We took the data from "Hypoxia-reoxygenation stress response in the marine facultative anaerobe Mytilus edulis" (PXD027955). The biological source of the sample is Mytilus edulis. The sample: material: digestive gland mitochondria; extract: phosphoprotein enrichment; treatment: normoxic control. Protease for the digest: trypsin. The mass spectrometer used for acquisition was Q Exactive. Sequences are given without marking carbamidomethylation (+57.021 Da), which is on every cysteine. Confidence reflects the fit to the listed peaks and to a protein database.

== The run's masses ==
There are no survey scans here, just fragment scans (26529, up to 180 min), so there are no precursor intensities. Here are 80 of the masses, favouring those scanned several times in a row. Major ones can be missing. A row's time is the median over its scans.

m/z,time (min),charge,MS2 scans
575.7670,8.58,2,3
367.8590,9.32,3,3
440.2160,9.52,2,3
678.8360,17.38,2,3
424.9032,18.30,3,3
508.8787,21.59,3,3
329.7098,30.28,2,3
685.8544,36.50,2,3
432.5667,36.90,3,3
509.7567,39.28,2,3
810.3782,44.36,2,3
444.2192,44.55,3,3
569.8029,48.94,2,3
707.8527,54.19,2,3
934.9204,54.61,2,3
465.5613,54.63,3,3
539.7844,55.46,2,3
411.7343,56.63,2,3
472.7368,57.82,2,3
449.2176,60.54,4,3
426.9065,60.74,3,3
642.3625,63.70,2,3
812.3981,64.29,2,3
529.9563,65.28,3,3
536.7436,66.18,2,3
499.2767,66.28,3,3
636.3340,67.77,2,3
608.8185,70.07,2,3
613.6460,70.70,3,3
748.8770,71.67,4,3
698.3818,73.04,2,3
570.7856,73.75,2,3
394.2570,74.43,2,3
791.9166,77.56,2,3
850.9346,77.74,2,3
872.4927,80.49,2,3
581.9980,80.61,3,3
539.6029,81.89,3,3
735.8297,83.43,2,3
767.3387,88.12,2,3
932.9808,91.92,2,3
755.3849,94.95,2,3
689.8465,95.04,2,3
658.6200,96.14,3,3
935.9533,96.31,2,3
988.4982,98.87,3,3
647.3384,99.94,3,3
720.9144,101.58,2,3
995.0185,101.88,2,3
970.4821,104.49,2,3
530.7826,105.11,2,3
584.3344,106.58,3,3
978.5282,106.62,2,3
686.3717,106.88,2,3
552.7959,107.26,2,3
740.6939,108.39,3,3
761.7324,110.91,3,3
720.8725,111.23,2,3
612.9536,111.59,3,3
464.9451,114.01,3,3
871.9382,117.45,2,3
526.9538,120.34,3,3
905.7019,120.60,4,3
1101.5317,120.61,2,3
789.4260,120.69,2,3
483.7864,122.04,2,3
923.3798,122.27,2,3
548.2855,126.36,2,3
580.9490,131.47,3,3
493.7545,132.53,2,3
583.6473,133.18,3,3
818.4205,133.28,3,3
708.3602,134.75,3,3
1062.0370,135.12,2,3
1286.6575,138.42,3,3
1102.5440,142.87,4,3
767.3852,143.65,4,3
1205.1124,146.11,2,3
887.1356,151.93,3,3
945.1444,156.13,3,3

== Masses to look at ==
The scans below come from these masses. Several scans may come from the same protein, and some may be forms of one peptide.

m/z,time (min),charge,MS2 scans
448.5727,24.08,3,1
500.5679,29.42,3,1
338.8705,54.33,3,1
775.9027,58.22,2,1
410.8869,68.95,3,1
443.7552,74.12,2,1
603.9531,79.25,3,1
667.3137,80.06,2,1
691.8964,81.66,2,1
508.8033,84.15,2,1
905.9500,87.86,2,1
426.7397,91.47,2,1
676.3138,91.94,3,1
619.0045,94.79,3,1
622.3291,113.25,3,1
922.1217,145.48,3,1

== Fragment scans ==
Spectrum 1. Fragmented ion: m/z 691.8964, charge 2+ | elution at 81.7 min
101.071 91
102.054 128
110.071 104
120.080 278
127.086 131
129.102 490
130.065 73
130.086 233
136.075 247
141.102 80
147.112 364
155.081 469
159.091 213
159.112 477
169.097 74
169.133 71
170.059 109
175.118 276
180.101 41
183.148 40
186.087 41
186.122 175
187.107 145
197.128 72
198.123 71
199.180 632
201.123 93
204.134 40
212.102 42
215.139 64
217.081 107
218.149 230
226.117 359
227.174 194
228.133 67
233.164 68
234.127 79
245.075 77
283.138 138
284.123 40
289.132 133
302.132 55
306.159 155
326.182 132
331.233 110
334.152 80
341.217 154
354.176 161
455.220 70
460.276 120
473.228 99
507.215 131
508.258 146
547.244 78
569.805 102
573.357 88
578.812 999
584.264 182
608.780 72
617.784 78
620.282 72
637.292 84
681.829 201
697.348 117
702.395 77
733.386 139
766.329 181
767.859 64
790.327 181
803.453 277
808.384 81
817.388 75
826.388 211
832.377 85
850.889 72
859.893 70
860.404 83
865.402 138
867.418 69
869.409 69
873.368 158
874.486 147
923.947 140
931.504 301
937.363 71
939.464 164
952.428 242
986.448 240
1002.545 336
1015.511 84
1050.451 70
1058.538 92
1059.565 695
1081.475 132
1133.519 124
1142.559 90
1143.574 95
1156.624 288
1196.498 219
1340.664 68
Labelled peaks: y_1 (147.112), y_2 (218.149), y_3 (331.233), y_4 (460.276), y_5 (573.357), y_6 (702.395), y_7 (803.453), y_8 (874.486), y_9 (931.504), y_10 (1002.545), y_11 (1059.565), y_12 (1156.624), y_12++ (578.812), b_2 (227.174), y_1-H2O (129.102), y_1-NH3 (130.086), y_2-NH3 (201.123), y_12-H2O++ (569.805), a_2 (199.180), internal-GAG (186.087), internal-PGA (226.117), internal-PGAG (283.138), internal-PGAGA (354.176), internal-PGAGAT (455.220), imm E (102.054)
Match: LLPGAGATEIELAK 99%
From: T-complex protein 1 subunit theta (MEDL_22322, A0A8S3RFK0)
Probable co-eluting peptide: SVDESVEEFADR (2+, m/z 691.80): y_1 (175.118), b_2 (187.107), b_3 (302.132), y_5 (637.292), y_6 (766.329), y_7 (865.402), y_8 (952.428), y_9 (1081.475), y_10 (1196.498)

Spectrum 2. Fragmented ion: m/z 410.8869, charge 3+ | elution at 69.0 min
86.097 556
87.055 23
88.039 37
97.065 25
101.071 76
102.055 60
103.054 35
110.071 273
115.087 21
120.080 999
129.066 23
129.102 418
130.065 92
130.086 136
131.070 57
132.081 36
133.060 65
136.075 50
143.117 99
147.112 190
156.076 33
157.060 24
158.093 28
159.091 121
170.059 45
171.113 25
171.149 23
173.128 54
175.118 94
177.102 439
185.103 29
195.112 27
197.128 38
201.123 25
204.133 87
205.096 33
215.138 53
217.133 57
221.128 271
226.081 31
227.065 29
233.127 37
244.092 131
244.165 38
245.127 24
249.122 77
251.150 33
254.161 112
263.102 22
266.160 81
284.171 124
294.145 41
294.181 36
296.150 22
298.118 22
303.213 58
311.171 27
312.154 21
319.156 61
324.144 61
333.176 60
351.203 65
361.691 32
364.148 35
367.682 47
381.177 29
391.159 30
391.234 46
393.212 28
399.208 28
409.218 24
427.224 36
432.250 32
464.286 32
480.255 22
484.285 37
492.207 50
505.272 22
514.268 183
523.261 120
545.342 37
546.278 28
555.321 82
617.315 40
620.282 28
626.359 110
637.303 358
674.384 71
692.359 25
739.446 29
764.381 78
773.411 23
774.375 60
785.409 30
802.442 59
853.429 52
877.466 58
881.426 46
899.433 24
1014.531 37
Labelled peaks: y_1 (147.112), y_2 (284.171), y_4 (484.285), y_5 (555.321), y_6 (626.359), y_7 (739.446), b_2 (249.122), b_3 (364.148), b_4 (492.207), y_1-H2O (129.102), y_1-NH3 (130.086), y_2-H2O (266.160), a_2 (221.128), internal-FDQ (391.159), internal-ASIH (409.218), imm L/I (86.097), imm D (88.039), imm Q (101.071), imm H (110.071), imm F (120.080)
Match: TFDQIAASIHK 99%
From: SLC2A1 (MEDL_19774, A0A8S3RGE2)

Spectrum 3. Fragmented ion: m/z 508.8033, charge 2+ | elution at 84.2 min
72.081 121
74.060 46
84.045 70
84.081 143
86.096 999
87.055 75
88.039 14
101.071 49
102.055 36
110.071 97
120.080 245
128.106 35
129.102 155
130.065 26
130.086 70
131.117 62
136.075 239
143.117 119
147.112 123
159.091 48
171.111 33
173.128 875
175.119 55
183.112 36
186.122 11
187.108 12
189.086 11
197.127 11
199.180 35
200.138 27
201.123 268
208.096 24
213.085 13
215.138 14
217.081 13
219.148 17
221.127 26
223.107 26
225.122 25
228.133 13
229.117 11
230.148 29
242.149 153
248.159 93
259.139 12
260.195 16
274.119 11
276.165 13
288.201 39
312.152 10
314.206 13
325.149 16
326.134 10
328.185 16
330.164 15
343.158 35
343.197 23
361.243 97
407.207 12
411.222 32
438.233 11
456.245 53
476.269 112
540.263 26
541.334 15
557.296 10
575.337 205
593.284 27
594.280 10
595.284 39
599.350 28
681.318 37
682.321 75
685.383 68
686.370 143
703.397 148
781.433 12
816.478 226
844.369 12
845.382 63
Labelled peaks: y_1 (147.112), y_2 (248.159), y_3 (361.243), y_4 (476.269), y_5 (575.337), y_6 (703.397), y_7 (816.478), b_2 (201.123), b_3 (314.206), b_5 (541.334), y_1-H2O (129.102), y_1-NH3 (130.086), y_2-H2O (230.148), y_6-H2O (685.383), y_6-NH3 (686.370), y_6-H2O++ (343.197), b_2-H2O (183.112), a_2 (173.128), internal-LT-H2O (197.127), internal-QV-CO (200.138), internal-LT (215.138), internal-QV (228.133), internal-DL (229.117), internal-LQ (242.149), internal-DLT-H2O (312.152), internal-VDL (328.185), internal-DLT (330.164), internal-QVD (343.158), internal-LQVD (456.245), imm V (72.081), imm T (74.060), imm Q-NH3 (84.045), imm K-NH3 (84.081), imm L/I (86.096), imm D (88.039), imm Q (101.071)
Match: SLLQVDLTK 99%
From: cAMP-dependent protein kinase (MEDL_6156, A0A8S3Q8S5)

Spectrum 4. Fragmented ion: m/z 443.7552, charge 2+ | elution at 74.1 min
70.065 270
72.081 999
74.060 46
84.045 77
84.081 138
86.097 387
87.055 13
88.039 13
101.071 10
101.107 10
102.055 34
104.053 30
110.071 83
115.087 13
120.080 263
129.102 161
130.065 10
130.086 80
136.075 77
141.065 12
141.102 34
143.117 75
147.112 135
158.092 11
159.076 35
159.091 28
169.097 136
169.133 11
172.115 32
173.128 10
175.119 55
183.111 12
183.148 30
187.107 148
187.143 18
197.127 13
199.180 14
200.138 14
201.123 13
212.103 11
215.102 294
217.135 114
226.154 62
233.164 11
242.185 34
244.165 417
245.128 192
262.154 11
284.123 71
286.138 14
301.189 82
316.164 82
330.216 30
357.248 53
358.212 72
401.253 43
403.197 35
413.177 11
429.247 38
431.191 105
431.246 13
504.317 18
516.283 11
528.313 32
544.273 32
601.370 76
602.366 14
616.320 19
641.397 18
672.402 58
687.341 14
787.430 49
Labelled peaks: y_1 (147.112), y_2 (244.165), y_3 (357.248), y_4 (504.317), y_5 (601.370), y_5++ (301.189), y_6 (672.402), y_7 (787.430), b_2 (215.102), b_3 (286.138), y_1-H2O (129.102), y_1-NH3 (130.086), y_2-H2O (226.154), a_2 (187.107), internal-AP-CO (141.102), internal-AP (169.097), internal-PF-CO (217.135), internal-PF (245.128), internal-DAP (284.123), internal-APF (316.164), internal-PFI (358.212), internal-APFI (429.247), internal-DAPF (431.191), imm P (70.065), imm V (72.081), imm K-NH3 (84.081), imm L/I (86.097), imm D (88.039), imm K (101.107), imm F (120.080)
Match: VDAPFIPK 99%
From: cAMP-dependent protein kinase (MEDL_6156, A0A8S3Q8S5)

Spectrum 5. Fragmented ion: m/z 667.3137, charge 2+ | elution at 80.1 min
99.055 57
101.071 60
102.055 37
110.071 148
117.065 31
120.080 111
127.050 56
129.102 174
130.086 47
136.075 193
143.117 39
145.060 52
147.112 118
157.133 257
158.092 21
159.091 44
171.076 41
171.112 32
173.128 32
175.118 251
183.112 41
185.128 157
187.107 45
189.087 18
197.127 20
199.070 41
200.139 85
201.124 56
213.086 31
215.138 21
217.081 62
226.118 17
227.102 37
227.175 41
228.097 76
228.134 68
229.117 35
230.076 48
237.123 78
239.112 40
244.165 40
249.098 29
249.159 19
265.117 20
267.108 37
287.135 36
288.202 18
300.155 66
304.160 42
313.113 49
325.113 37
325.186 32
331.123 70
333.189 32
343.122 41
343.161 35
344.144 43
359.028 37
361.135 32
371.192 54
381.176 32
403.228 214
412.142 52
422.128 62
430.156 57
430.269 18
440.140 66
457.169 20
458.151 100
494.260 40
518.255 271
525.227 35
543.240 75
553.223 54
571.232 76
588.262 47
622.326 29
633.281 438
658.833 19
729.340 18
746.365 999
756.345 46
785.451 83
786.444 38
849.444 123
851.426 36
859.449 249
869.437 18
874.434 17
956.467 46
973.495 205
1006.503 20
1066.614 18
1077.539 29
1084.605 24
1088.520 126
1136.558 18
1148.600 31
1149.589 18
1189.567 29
Labelled peaks: y_1 (175.118), y_2 (304.160), y_3 (403.228), y_4 (518.255), y_5 (633.281), y_6 (746.365), y_7 (859.449), y_8 (973.495), y_9 (1088.520), y_10 (1189.567), b_2 (145.060), b_4 (361.135), b_6 (588.262), y_1-NH3 (158.092), y_2-NH3 (287.135), y_6-NH3 (729.340), y_8-NH3 (956.467), b_2-H2O (127.050), b_3-H2O (228.097), b_4-H2O (343.122), b_5-H2O (457.169), b_5-NH3 (458.151), b_6-NH3 (571.232), a_2 (117.065), internal-ST-H2O (171.076), internal-ST (189.087), internal-TD-H2O (199.070), internal-NI-CO (200.139), internal-ID-CO (201.124), internal-TD (217.081), internal-II (227.175), internal-NI (228.134), internal-ID (229.117), internal-DN (230.076), internal-TDN-H2O (313.113), internal-TDN (331.123), internal-DNI (343.161), internal-IDD (344.144), imm E (102.055)
Match: GSTDNIIDDVER 99%
From: T-complex protein 1 subunit theta (MEDL_22322, A0A8S3RFK0)

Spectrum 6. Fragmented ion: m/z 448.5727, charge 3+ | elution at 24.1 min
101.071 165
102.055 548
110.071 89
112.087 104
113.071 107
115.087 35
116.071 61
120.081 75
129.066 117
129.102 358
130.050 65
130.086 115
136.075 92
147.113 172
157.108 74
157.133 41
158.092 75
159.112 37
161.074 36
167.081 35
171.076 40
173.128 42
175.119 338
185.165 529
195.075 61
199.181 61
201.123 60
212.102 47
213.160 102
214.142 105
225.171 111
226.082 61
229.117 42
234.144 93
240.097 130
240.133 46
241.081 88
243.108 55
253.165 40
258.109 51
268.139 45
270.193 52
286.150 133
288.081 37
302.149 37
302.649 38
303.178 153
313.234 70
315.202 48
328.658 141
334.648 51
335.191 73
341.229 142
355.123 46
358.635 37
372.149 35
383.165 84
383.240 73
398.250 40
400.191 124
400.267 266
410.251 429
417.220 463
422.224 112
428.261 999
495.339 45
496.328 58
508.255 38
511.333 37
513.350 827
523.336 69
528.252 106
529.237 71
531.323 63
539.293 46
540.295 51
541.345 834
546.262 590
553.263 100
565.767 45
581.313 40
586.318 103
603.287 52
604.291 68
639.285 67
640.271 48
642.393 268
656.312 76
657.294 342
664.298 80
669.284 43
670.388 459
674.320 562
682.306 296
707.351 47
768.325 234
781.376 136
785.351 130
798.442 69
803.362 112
Labelled peaks: y_1 (175.119), y_2 (303.178), y_3 (417.220), y_4 (546.262), y_5 (674.320), y_6 (803.362), b_2 (270.193), b_3 (341.229), b_4 (428.261), b_5 (541.345), b_6 (670.388), b_7 (798.442), y_1-H2O (157.108), y_1-NH3 (158.092), y_2-NH3 (286.150), y_3-NH3 (400.191), y_4-H2O (528.252), y_4-NH3 (529.237), y_5-H2O (656.312), y_5-NH3 (657.294), y_5-H2O++ (328.658), y_6-H2O (785.351), b_2-NH3 (253.165), b_4-H2O (410.251), b_5-H2O (523.336), a_3 (313.234), a_4 (400.267), a_5 (513.350), a_6 (642.393), internal-SL-CO (173.128), internal-SL (201.123), internal-EQ-H2O (240.097), internal-NQ (243.108), internal-EQ (258.109), internal-QEN (372.149), imm Q (101.071), imm E (102.055), imm R-NH3 (112.087)
Match: RLASLEQENQR 99%
From: Mitochondrial fission factor (MEDL_50433, A0A8S3U2X7)

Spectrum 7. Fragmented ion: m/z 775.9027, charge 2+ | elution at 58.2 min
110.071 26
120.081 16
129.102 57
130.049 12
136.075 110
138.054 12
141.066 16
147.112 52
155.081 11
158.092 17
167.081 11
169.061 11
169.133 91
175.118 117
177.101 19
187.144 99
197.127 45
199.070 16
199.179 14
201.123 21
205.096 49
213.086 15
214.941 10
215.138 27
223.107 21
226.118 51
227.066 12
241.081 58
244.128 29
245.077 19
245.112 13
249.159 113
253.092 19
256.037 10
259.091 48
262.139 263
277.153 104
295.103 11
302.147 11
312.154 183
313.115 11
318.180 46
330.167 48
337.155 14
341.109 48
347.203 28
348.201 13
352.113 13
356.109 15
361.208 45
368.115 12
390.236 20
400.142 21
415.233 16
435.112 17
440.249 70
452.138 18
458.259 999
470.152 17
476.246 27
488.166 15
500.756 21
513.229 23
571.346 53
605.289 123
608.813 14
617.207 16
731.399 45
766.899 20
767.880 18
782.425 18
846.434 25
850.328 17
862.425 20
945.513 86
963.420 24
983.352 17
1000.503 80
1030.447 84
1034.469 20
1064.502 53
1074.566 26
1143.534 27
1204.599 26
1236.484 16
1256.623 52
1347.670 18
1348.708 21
Labelled peaks: y_1 (175.118), y_3 (347.203), y_4 (476.246), y_5 (605.289), b_2 (277.153), b_3 (390.236), b_8 (945.513), b_9 (1074.566), y_1-NH3 (158.092), y_9-NH3 (1030.447), y_10-NH3 (1143.534), y_11-NH3 (1256.623), a_2 (249.159), imm Y (136.075)
Match: YLLINRGDEETAR with an M+1 precursor 99%
From: SLC2A1 (MEDL_19774, A0A8S3RGE2)

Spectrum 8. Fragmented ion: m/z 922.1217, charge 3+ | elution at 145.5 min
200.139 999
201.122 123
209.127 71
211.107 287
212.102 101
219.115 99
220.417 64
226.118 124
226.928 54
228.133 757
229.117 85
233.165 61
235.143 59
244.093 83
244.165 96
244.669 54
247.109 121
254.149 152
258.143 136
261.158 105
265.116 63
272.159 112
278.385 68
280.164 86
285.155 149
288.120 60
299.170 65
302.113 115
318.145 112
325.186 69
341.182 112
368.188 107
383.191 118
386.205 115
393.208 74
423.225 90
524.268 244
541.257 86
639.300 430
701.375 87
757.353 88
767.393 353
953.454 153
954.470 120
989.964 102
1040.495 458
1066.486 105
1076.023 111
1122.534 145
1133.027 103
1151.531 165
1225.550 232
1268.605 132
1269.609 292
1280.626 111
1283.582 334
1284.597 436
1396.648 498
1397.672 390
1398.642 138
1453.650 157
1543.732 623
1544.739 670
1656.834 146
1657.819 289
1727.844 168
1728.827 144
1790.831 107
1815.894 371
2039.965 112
Labelled peaks: -
Match: no peptide assigned

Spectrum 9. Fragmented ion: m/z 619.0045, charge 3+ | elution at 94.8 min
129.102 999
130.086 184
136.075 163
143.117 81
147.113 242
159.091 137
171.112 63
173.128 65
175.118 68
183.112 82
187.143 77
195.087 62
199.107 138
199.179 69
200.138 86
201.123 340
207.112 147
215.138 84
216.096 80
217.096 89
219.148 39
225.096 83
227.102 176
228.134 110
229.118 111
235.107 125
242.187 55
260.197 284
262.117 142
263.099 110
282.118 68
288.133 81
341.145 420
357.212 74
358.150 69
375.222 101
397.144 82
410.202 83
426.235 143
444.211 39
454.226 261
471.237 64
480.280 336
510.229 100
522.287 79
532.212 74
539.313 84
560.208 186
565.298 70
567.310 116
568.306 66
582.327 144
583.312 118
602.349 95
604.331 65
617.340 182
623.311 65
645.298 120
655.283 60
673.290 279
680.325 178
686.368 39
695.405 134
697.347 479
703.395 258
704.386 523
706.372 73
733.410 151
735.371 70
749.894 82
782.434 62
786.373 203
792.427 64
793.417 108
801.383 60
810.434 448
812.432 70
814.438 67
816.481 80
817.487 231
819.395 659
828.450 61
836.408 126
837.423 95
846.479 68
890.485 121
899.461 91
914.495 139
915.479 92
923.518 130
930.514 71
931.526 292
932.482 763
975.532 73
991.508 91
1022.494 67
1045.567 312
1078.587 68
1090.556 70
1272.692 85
Labelled peaks: y_1 (147.113), y_2 (260.197), y_4 (480.280), y_5 (617.340), y_7 (819.395), y_7++ (410.202), y_8 (932.482), y_9 (1045.567), y_11 (1272.692), y_13++ (749.894), b_2 (229.118), b_3 (357.212), b_5 (583.312), b_6 (697.347), b_7 (810.434), b_8 (923.518), y_1-H2O (129.102), y_1-NH3 (130.086), y_2-H2O (242.187), y_7-H2O (801.383), b_5-H2O (565.298), b_6-NH3 (680.325), b_7-H2O (792.427), b_10-H2O++ (567.310), a_2 (201.123), a_7 (782.434), internal-HG (195.087), internal-PE-CO (199.107), internal-NL-CO (200.138), internal-SH (225.096), internal-PE (227.102), internal-NL (228.134), internal-SHG (282.118), internal-PEN (341.145), internal-HGY (358.150), internal-DSHG (397.144), internal-PENL (454.226), internal-HGYL (471.237), imm Y (136.075)
Match: DLKPENLLIDSHGYLK 99%
From: cAMP-dependent protein kinase (MEDL_6156, A0A8S3Q8S5)

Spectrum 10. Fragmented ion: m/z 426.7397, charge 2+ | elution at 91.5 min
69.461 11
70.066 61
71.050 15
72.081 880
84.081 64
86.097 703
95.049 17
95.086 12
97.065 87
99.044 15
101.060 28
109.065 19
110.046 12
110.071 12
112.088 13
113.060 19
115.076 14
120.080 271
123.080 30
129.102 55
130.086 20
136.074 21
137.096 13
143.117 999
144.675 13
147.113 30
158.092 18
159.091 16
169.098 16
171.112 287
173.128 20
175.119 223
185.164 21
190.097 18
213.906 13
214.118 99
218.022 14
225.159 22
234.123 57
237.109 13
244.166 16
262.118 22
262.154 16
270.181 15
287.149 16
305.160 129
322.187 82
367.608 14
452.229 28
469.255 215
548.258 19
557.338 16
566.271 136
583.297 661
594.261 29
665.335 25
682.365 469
Labelled peaks: y_1 (175.119), y_2 (322.187), y_3 (469.255), y_4 (583.297), y_5 (682.365), b_2 (171.112), b_3 (270.181), y_1-NH3 (158.092), y_2-NH3 (305.160), y_3-NH3 (452.229), y_4-NH3 (566.271), y_5-NH3 (665.335), a_2 (143.117), internal-VN (214.118), internal-NF-CO (234.123), internal-NF (262.118), imm V (72.081), imm L/I (86.097), imm R-NH3 (112.088), imm F (120.080)
Match: GLVNFFR 99%
From: CSAD (MEDL_24586, A0A8S3RQ79)

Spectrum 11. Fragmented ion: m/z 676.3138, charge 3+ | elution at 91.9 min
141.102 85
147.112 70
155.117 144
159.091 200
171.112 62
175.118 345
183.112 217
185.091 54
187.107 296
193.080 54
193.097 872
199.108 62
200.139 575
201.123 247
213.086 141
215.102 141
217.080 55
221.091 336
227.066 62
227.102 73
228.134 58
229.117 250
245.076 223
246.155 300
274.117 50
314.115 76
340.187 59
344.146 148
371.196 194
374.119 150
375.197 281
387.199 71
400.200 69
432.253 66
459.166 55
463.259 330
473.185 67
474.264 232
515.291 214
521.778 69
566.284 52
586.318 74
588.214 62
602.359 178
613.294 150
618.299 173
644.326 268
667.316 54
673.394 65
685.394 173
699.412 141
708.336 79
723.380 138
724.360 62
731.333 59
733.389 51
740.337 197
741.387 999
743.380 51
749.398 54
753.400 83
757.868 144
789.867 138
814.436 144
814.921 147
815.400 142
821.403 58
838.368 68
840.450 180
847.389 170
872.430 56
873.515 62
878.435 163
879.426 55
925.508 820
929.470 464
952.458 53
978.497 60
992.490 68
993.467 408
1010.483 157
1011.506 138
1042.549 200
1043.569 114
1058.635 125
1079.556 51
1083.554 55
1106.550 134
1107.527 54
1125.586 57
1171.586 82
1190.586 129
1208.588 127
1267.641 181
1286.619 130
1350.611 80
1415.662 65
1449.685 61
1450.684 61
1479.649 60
Labelled peaks: y_1 (175.118), y_2 (246.155), y_3 (375.197), y_4 (474.264), y_5 (602.359), y_6 (749.398), y_7 (878.435), y_8 (993.467), y_9 (1106.550), y_10++ (618.299), y_11 (1350.611), y_12 (1479.649), y_12++ (740.337), y_13++ (789.867), y_14++ (847.389), b_2 (221.091), y_6-CH4SO (685.394), y_7-CH4SO (814.436), y_8-CH4SO (929.470), y_9-CH4SO (1042.549), y_10-CH4SO (1171.586), y_11-CH4SO (1286.619), y_12-CH4SO (1415.662), y_12-CH4SO++ (708.336), y_12-H2O++ (731.333), y_13-CH4SO++ (757.868), y_14-H2O++ (838.368), a_2 (193.097), internal-DVE (344.146), internal-EDE (374.119), internal-VEDE (473.185)
Match: GYLDVEDEIDEM[Oxidation]KVEAR 99%
From: SLC2A1 (MEDL_19774, A0A8S3RGE2)

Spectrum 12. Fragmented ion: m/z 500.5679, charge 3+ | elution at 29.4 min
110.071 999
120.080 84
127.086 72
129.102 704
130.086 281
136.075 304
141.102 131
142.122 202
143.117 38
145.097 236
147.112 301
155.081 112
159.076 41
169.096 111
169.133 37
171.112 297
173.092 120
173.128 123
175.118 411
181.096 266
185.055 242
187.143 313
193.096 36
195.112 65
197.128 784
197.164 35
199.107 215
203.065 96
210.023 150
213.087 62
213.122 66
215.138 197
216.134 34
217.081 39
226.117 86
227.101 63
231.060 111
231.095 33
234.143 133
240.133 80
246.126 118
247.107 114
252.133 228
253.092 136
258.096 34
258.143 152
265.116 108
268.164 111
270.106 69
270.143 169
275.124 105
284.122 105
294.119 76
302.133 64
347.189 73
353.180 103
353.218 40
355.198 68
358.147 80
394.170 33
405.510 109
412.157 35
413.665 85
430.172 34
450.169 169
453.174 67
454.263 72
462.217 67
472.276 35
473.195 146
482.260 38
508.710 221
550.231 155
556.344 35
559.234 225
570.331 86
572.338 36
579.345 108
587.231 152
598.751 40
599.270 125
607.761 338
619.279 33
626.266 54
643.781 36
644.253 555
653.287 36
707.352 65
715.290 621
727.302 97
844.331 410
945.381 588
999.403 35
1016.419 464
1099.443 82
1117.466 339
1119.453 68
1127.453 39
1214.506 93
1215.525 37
Labelled peaks: y_1 (175.118), y_3 (450.169), y_4 (587.231), y_4++ (294.119), y_5 (644.253), y_6 (715.290), y_6++ (358.147), y_7 (844.331), y_8 (945.381), y_8++ (473.195), y_9 (1016.419), y_9++ (508.710), y_10 (1117.466), y_10++ (559.234), y_11 (1214.506), y_11++ (607.761), y_11+++ (405.510), b_2 (215.138), y_7-H2O++ (413.665), y_10-H2O (1099.443), y_10-H2O++ (550.231), y_11-H2O++ (598.751), b_2-H2O (197.128), b_3-H2O (268.164), a_2 (187.143), internal-AP-CO (141.102), internal-TA-CO (145.097), internal-TA-H2O (155.081), internal-AP (169.096), internal-PT-CO (171.112), internal-TA (173.092), internal-PT-H2O (181.096), internal-PT (199.107), internal-TE-H2O (213.087), internal-TE (231.095), internal-TAP-H2O (252.133), internal-TAP (270.143), internal-ATE-H2O (284.122), internal-ATE (302.133), imm H (110.071)
Match: ITAPTATEAGHCDR 99%
From: T-complex protein 1 subunit theta (MEDL_22322, A0A8S3RFK0)

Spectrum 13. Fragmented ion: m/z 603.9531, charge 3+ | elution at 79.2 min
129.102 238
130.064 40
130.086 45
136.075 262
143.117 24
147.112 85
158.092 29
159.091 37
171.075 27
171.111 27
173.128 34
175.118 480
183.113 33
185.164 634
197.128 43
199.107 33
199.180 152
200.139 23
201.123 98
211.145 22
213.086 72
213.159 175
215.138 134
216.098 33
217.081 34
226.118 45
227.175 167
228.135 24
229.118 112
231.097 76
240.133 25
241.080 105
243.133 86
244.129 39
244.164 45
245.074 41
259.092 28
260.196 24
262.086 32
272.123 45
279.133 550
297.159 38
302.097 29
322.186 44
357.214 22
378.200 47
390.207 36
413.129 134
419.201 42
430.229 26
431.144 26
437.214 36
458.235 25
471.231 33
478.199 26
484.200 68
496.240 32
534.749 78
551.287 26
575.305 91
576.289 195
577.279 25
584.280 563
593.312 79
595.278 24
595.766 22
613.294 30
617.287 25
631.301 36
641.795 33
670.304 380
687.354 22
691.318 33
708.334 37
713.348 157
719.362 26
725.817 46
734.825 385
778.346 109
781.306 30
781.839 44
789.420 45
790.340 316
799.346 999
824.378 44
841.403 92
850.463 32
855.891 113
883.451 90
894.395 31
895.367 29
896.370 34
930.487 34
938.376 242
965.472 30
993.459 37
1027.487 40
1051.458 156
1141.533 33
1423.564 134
Labelled peaks: y_1 (175.118), y_3 (437.214), y_4 (593.312), y_4++ (297.159), y_5 (708.334), y_7++ (478.199), y_8++ (534.749), y_9++ (584.280), y_10++ (641.795), y_11++ (670.304), y_12++ (734.825), y_13++ (799.346), y_14++ (855.891), b_2 (213.159), y_1-NH3 (158.092), y_3-H2O (419.201), y_4-H2O (575.305), y_4-NH3 (576.289), y_5-NH3 (691.318), y_6-NH3 (778.346), y_7-NH3 (938.376), y_8-NH3 (1051.458), y_12-H2O++ (725.817), y_13-H2O++ (790.340), a_2 (185.164), internal-IE-CO (215.138), internal-EE-CO (231.097), internal-EE-H2O (241.080), internal-IE (243.133), internal-EE (259.092), internal-GDV (272.123), internal-EGD (302.097)
Match: VIEEGDVLCSDRFDR 99%
From: Uncharacterized protein (MEDL_5652, A0A8S3Q6Q1)

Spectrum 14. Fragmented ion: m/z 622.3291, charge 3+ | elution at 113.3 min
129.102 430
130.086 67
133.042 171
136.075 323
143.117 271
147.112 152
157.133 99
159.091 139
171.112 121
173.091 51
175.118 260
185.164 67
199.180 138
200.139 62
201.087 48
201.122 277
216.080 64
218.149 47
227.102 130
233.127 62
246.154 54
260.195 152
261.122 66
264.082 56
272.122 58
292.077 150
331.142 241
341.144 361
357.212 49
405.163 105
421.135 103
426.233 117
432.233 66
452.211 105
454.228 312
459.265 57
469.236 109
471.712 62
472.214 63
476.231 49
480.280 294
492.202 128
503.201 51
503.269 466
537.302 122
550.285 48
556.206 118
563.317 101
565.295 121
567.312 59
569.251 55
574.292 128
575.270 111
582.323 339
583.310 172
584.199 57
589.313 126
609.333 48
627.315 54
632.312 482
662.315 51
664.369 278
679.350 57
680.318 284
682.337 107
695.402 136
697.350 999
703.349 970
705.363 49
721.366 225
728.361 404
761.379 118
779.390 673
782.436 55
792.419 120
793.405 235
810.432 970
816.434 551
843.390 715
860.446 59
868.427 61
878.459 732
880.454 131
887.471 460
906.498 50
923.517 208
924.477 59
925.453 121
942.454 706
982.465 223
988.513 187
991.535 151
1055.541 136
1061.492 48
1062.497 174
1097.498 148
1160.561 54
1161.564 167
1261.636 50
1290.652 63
Labelled peaks: y_1 (147.112), y_2 (260.195), y_4 (480.280), y_5 (627.315), y_6 (728.361), y_7 (843.390), y_8 (942.454), y_9 (1055.541), b_3 (357.212), b_5 (583.310), b_6 (697.350), b_7 (810.432), b_8 (923.517), y_1-H2O (129.102), y_1-NH3 (130.086), y_5-CH4SO (563.317), y_6-CH4SO (664.369), y_7-CH4SO (779.390), y_8-CH4SO (878.459), b_5-H2O (565.295), b_6-NH3 (680.318), b_7-H2O (792.419), b_7-NH3 (793.405), b_8-NH3 (906.498), a_2 (201.122), a_7 (782.436), internal-PEN (341.144), internal-DTM[Oxidation]G (421.135), internal-PENL (454.228), internal-KPEN (469.236), internal-PENLL (567.312), imm Y (136.075)
Match: DLKPENLLVDTM[Oxidation]GYLK 99%
From: cAMP-dependent protein kinase (MEDL_6156, A0A8S3Q8S5)

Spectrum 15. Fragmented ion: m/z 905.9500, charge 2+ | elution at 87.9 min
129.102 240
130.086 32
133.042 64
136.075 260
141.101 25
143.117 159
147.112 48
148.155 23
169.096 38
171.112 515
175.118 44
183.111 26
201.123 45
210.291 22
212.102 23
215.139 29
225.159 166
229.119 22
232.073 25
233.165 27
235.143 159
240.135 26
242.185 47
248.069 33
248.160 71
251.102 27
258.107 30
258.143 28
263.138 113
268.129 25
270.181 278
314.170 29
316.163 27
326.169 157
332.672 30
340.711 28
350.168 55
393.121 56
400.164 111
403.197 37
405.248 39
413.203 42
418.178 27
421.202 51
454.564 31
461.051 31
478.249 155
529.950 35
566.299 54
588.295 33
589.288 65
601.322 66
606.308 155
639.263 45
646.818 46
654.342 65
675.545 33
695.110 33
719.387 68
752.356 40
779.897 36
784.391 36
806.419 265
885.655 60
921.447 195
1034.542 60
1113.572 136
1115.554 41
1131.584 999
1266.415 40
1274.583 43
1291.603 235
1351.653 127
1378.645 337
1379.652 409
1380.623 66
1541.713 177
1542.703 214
Labelled peaks: y_1 (147.112), y_2 (248.160), y_4 (478.249), y_5 (606.308), y_6 (719.387), y_7 (806.419), y_8 (921.447), y_9 (1034.542), y_10 (1131.584), y_10++ (566.299), y_11 (1291.603), y_12 (1378.645), y_13 (1541.713), b_2 (171.112), b_3 (270.181), y_1-H2O (129.102), y_1-NH3 (130.086), y_5-H2O (588.295), y_5-NH3 (589.288), y_10-H2O (1113.572), y_11-NH3 (1274.583), a_2 (143.117), a_3 (242.185), internal-SL-H2O (183.111), internal-SL (201.123), internal-LD (229.119), internal-VY-CO (235.143), internal-SC (248.069), internal-YS (251.102), internal-VY (263.138), internal-PLD (326.169), internal-VYS (350.168), internal-PLDS (413.203), internal-PLDSLQ (654.342), imm C(cam) (133.042), imm Y (136.075), y_12 isotope (1379.652), y_13 isotope (1542.703)
Match: VAVYSCPLDSLQTETK 99%
From: T-complex protein 1 subunit theta (MEDL_22322, A0A8S3RFK0)

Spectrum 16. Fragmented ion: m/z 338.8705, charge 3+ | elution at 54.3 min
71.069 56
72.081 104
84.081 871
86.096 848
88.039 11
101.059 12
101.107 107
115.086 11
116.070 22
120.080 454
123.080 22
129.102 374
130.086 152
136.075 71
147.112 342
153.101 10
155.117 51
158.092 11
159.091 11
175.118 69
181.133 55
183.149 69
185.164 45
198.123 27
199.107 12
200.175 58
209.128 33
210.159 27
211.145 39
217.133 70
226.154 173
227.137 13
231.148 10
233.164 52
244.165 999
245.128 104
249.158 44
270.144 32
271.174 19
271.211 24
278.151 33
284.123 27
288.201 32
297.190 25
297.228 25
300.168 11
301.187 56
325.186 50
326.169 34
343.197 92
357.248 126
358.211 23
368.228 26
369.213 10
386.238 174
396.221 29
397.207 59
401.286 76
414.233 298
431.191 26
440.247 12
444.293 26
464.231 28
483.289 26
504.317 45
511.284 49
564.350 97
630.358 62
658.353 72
Compared with scan 4, the neutral mass is about 128.09 Da heavier. Recurring here: that scan's y_1, y_2, y_3, y_4 and y_5++. Shifted by that mass: scan 4's b_2 to 343.197 (b_3 here), b_3 to 414.233 (b_4 here).
Labelled peaks: y_1 (147.112), y_2 (244.165), y_3 (357.248), y_4 (504.317), y_5++ (301.187), b_3 (343.197), b_4 (414.233), b_5 (511.284), b_6 (658.353), y_1-H2O (129.102), y_1-NH3 (130.086), y_2-H2O (226.154), y_2-NH3 (227.137), b_2-H2O (210.159), b_2-NH3 (211.145), b_3-H2O (325.186), b_3-NH3 (326.169), b_4-H2O (396.221), b_4-NH3 (397.207), b_4-NH3++ (199.107), a_1 (101.107), a_2 (200.175), a_4 (386.238), a_5 (483.289), a_6 (630.358), internal-PF-CO (217.133), internal-PF (245.128), internal-DAP (284.123), internal-PFI (358.211), internal-DAPF (431.191), imm V (72.081), imm K-NH3 (84.081), imm L/I (86.096), imm D (88.039), imm F (120.080)
Match: KVDAPFIPK 99%
From: cAMP-dependent protein kinase (MEDL_6156, A0A8S3Q8S5)

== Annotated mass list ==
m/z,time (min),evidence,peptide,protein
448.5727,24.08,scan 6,RLASLEQENQR,Mitochondrial fission factor (A0A8S3U2X7)
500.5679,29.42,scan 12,ITAPTATEAGHCDR,T-complex protein 1 subunit theta (A0A8S3RFK0)
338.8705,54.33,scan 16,KVDAPFIPK,cAMP-dependent protein kinase (A0A8S3Q8S5)
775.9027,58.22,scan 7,YLLINRGDEETAR with an M+1 precursor,SLC2A1 (A0A8S3RGE2)
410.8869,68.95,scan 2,TFDQIAASIHK,SLC2A1 (A0A8S3RGE2)
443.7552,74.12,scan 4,VDAPFIPK,cAMP-dependent protein kinase (A0A8S3Q8S5)
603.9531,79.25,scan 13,VIEEGDVLCSDRFDR,Uncharacterized protein (A0A8S3Q6Q1)
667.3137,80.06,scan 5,GSTDNIIDDVER,T-complex protein 1 subunit theta (A0A8S3RFK0)
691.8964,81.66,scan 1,LLPGAGATEIELAK,T-complex protein 1 subunit theta (A0A8S3RFK0)
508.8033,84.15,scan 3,SLLQVDLTK,cAMP-dependent protein kinase (A0A8S3Q8S5)
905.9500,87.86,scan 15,VAVYSCPLDSLQTETK,T-complex protein 1 subunit theta (A0A8S3RFK0)
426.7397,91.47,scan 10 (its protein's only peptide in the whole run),GLVNFFR,CSAD (A0A8S3RQ79) (rests on one peptide)
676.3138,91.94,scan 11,GYLDVEDEIDEM[Oxidation]KVEAR,SLC2A1 (A0A8S3RGE2)
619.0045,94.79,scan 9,DLKPENLLIDSHGYLK,cAMP-dependent protein kinase (A0A8S3Q8S5)
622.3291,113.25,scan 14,DLKPENLLVDTM[Oxidation]GYLK,cAMP-dependent protein kinase (A0A8S3Q8S5)
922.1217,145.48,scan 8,unknown,-

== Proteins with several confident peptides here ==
- Scans 1, 5, 12 and 15: 4 peptides of T-complex protein 1 subunit theta (MEDL_22322, A0A8S3RFK0). These scans cover residues 224-239, 321-334, 364-375 and 393-406 of its 529 residues.
- Scans 2, 7 and 11: 3 peptides of SLC2A1 (MEDL_19774, A0A8S3RGE2). These scans cover residues 296-308, 316-332 and 551-561 of its 582 residues.
- Scans 3, 4, 9, 14 and 16: 5 peptides of cAMP-dependent protein kinase (MEDL_6156, A0A8S3Q8S5). These scans cover residues 167-182, 235-250, 340-348 and 378-386 of its 419 residues.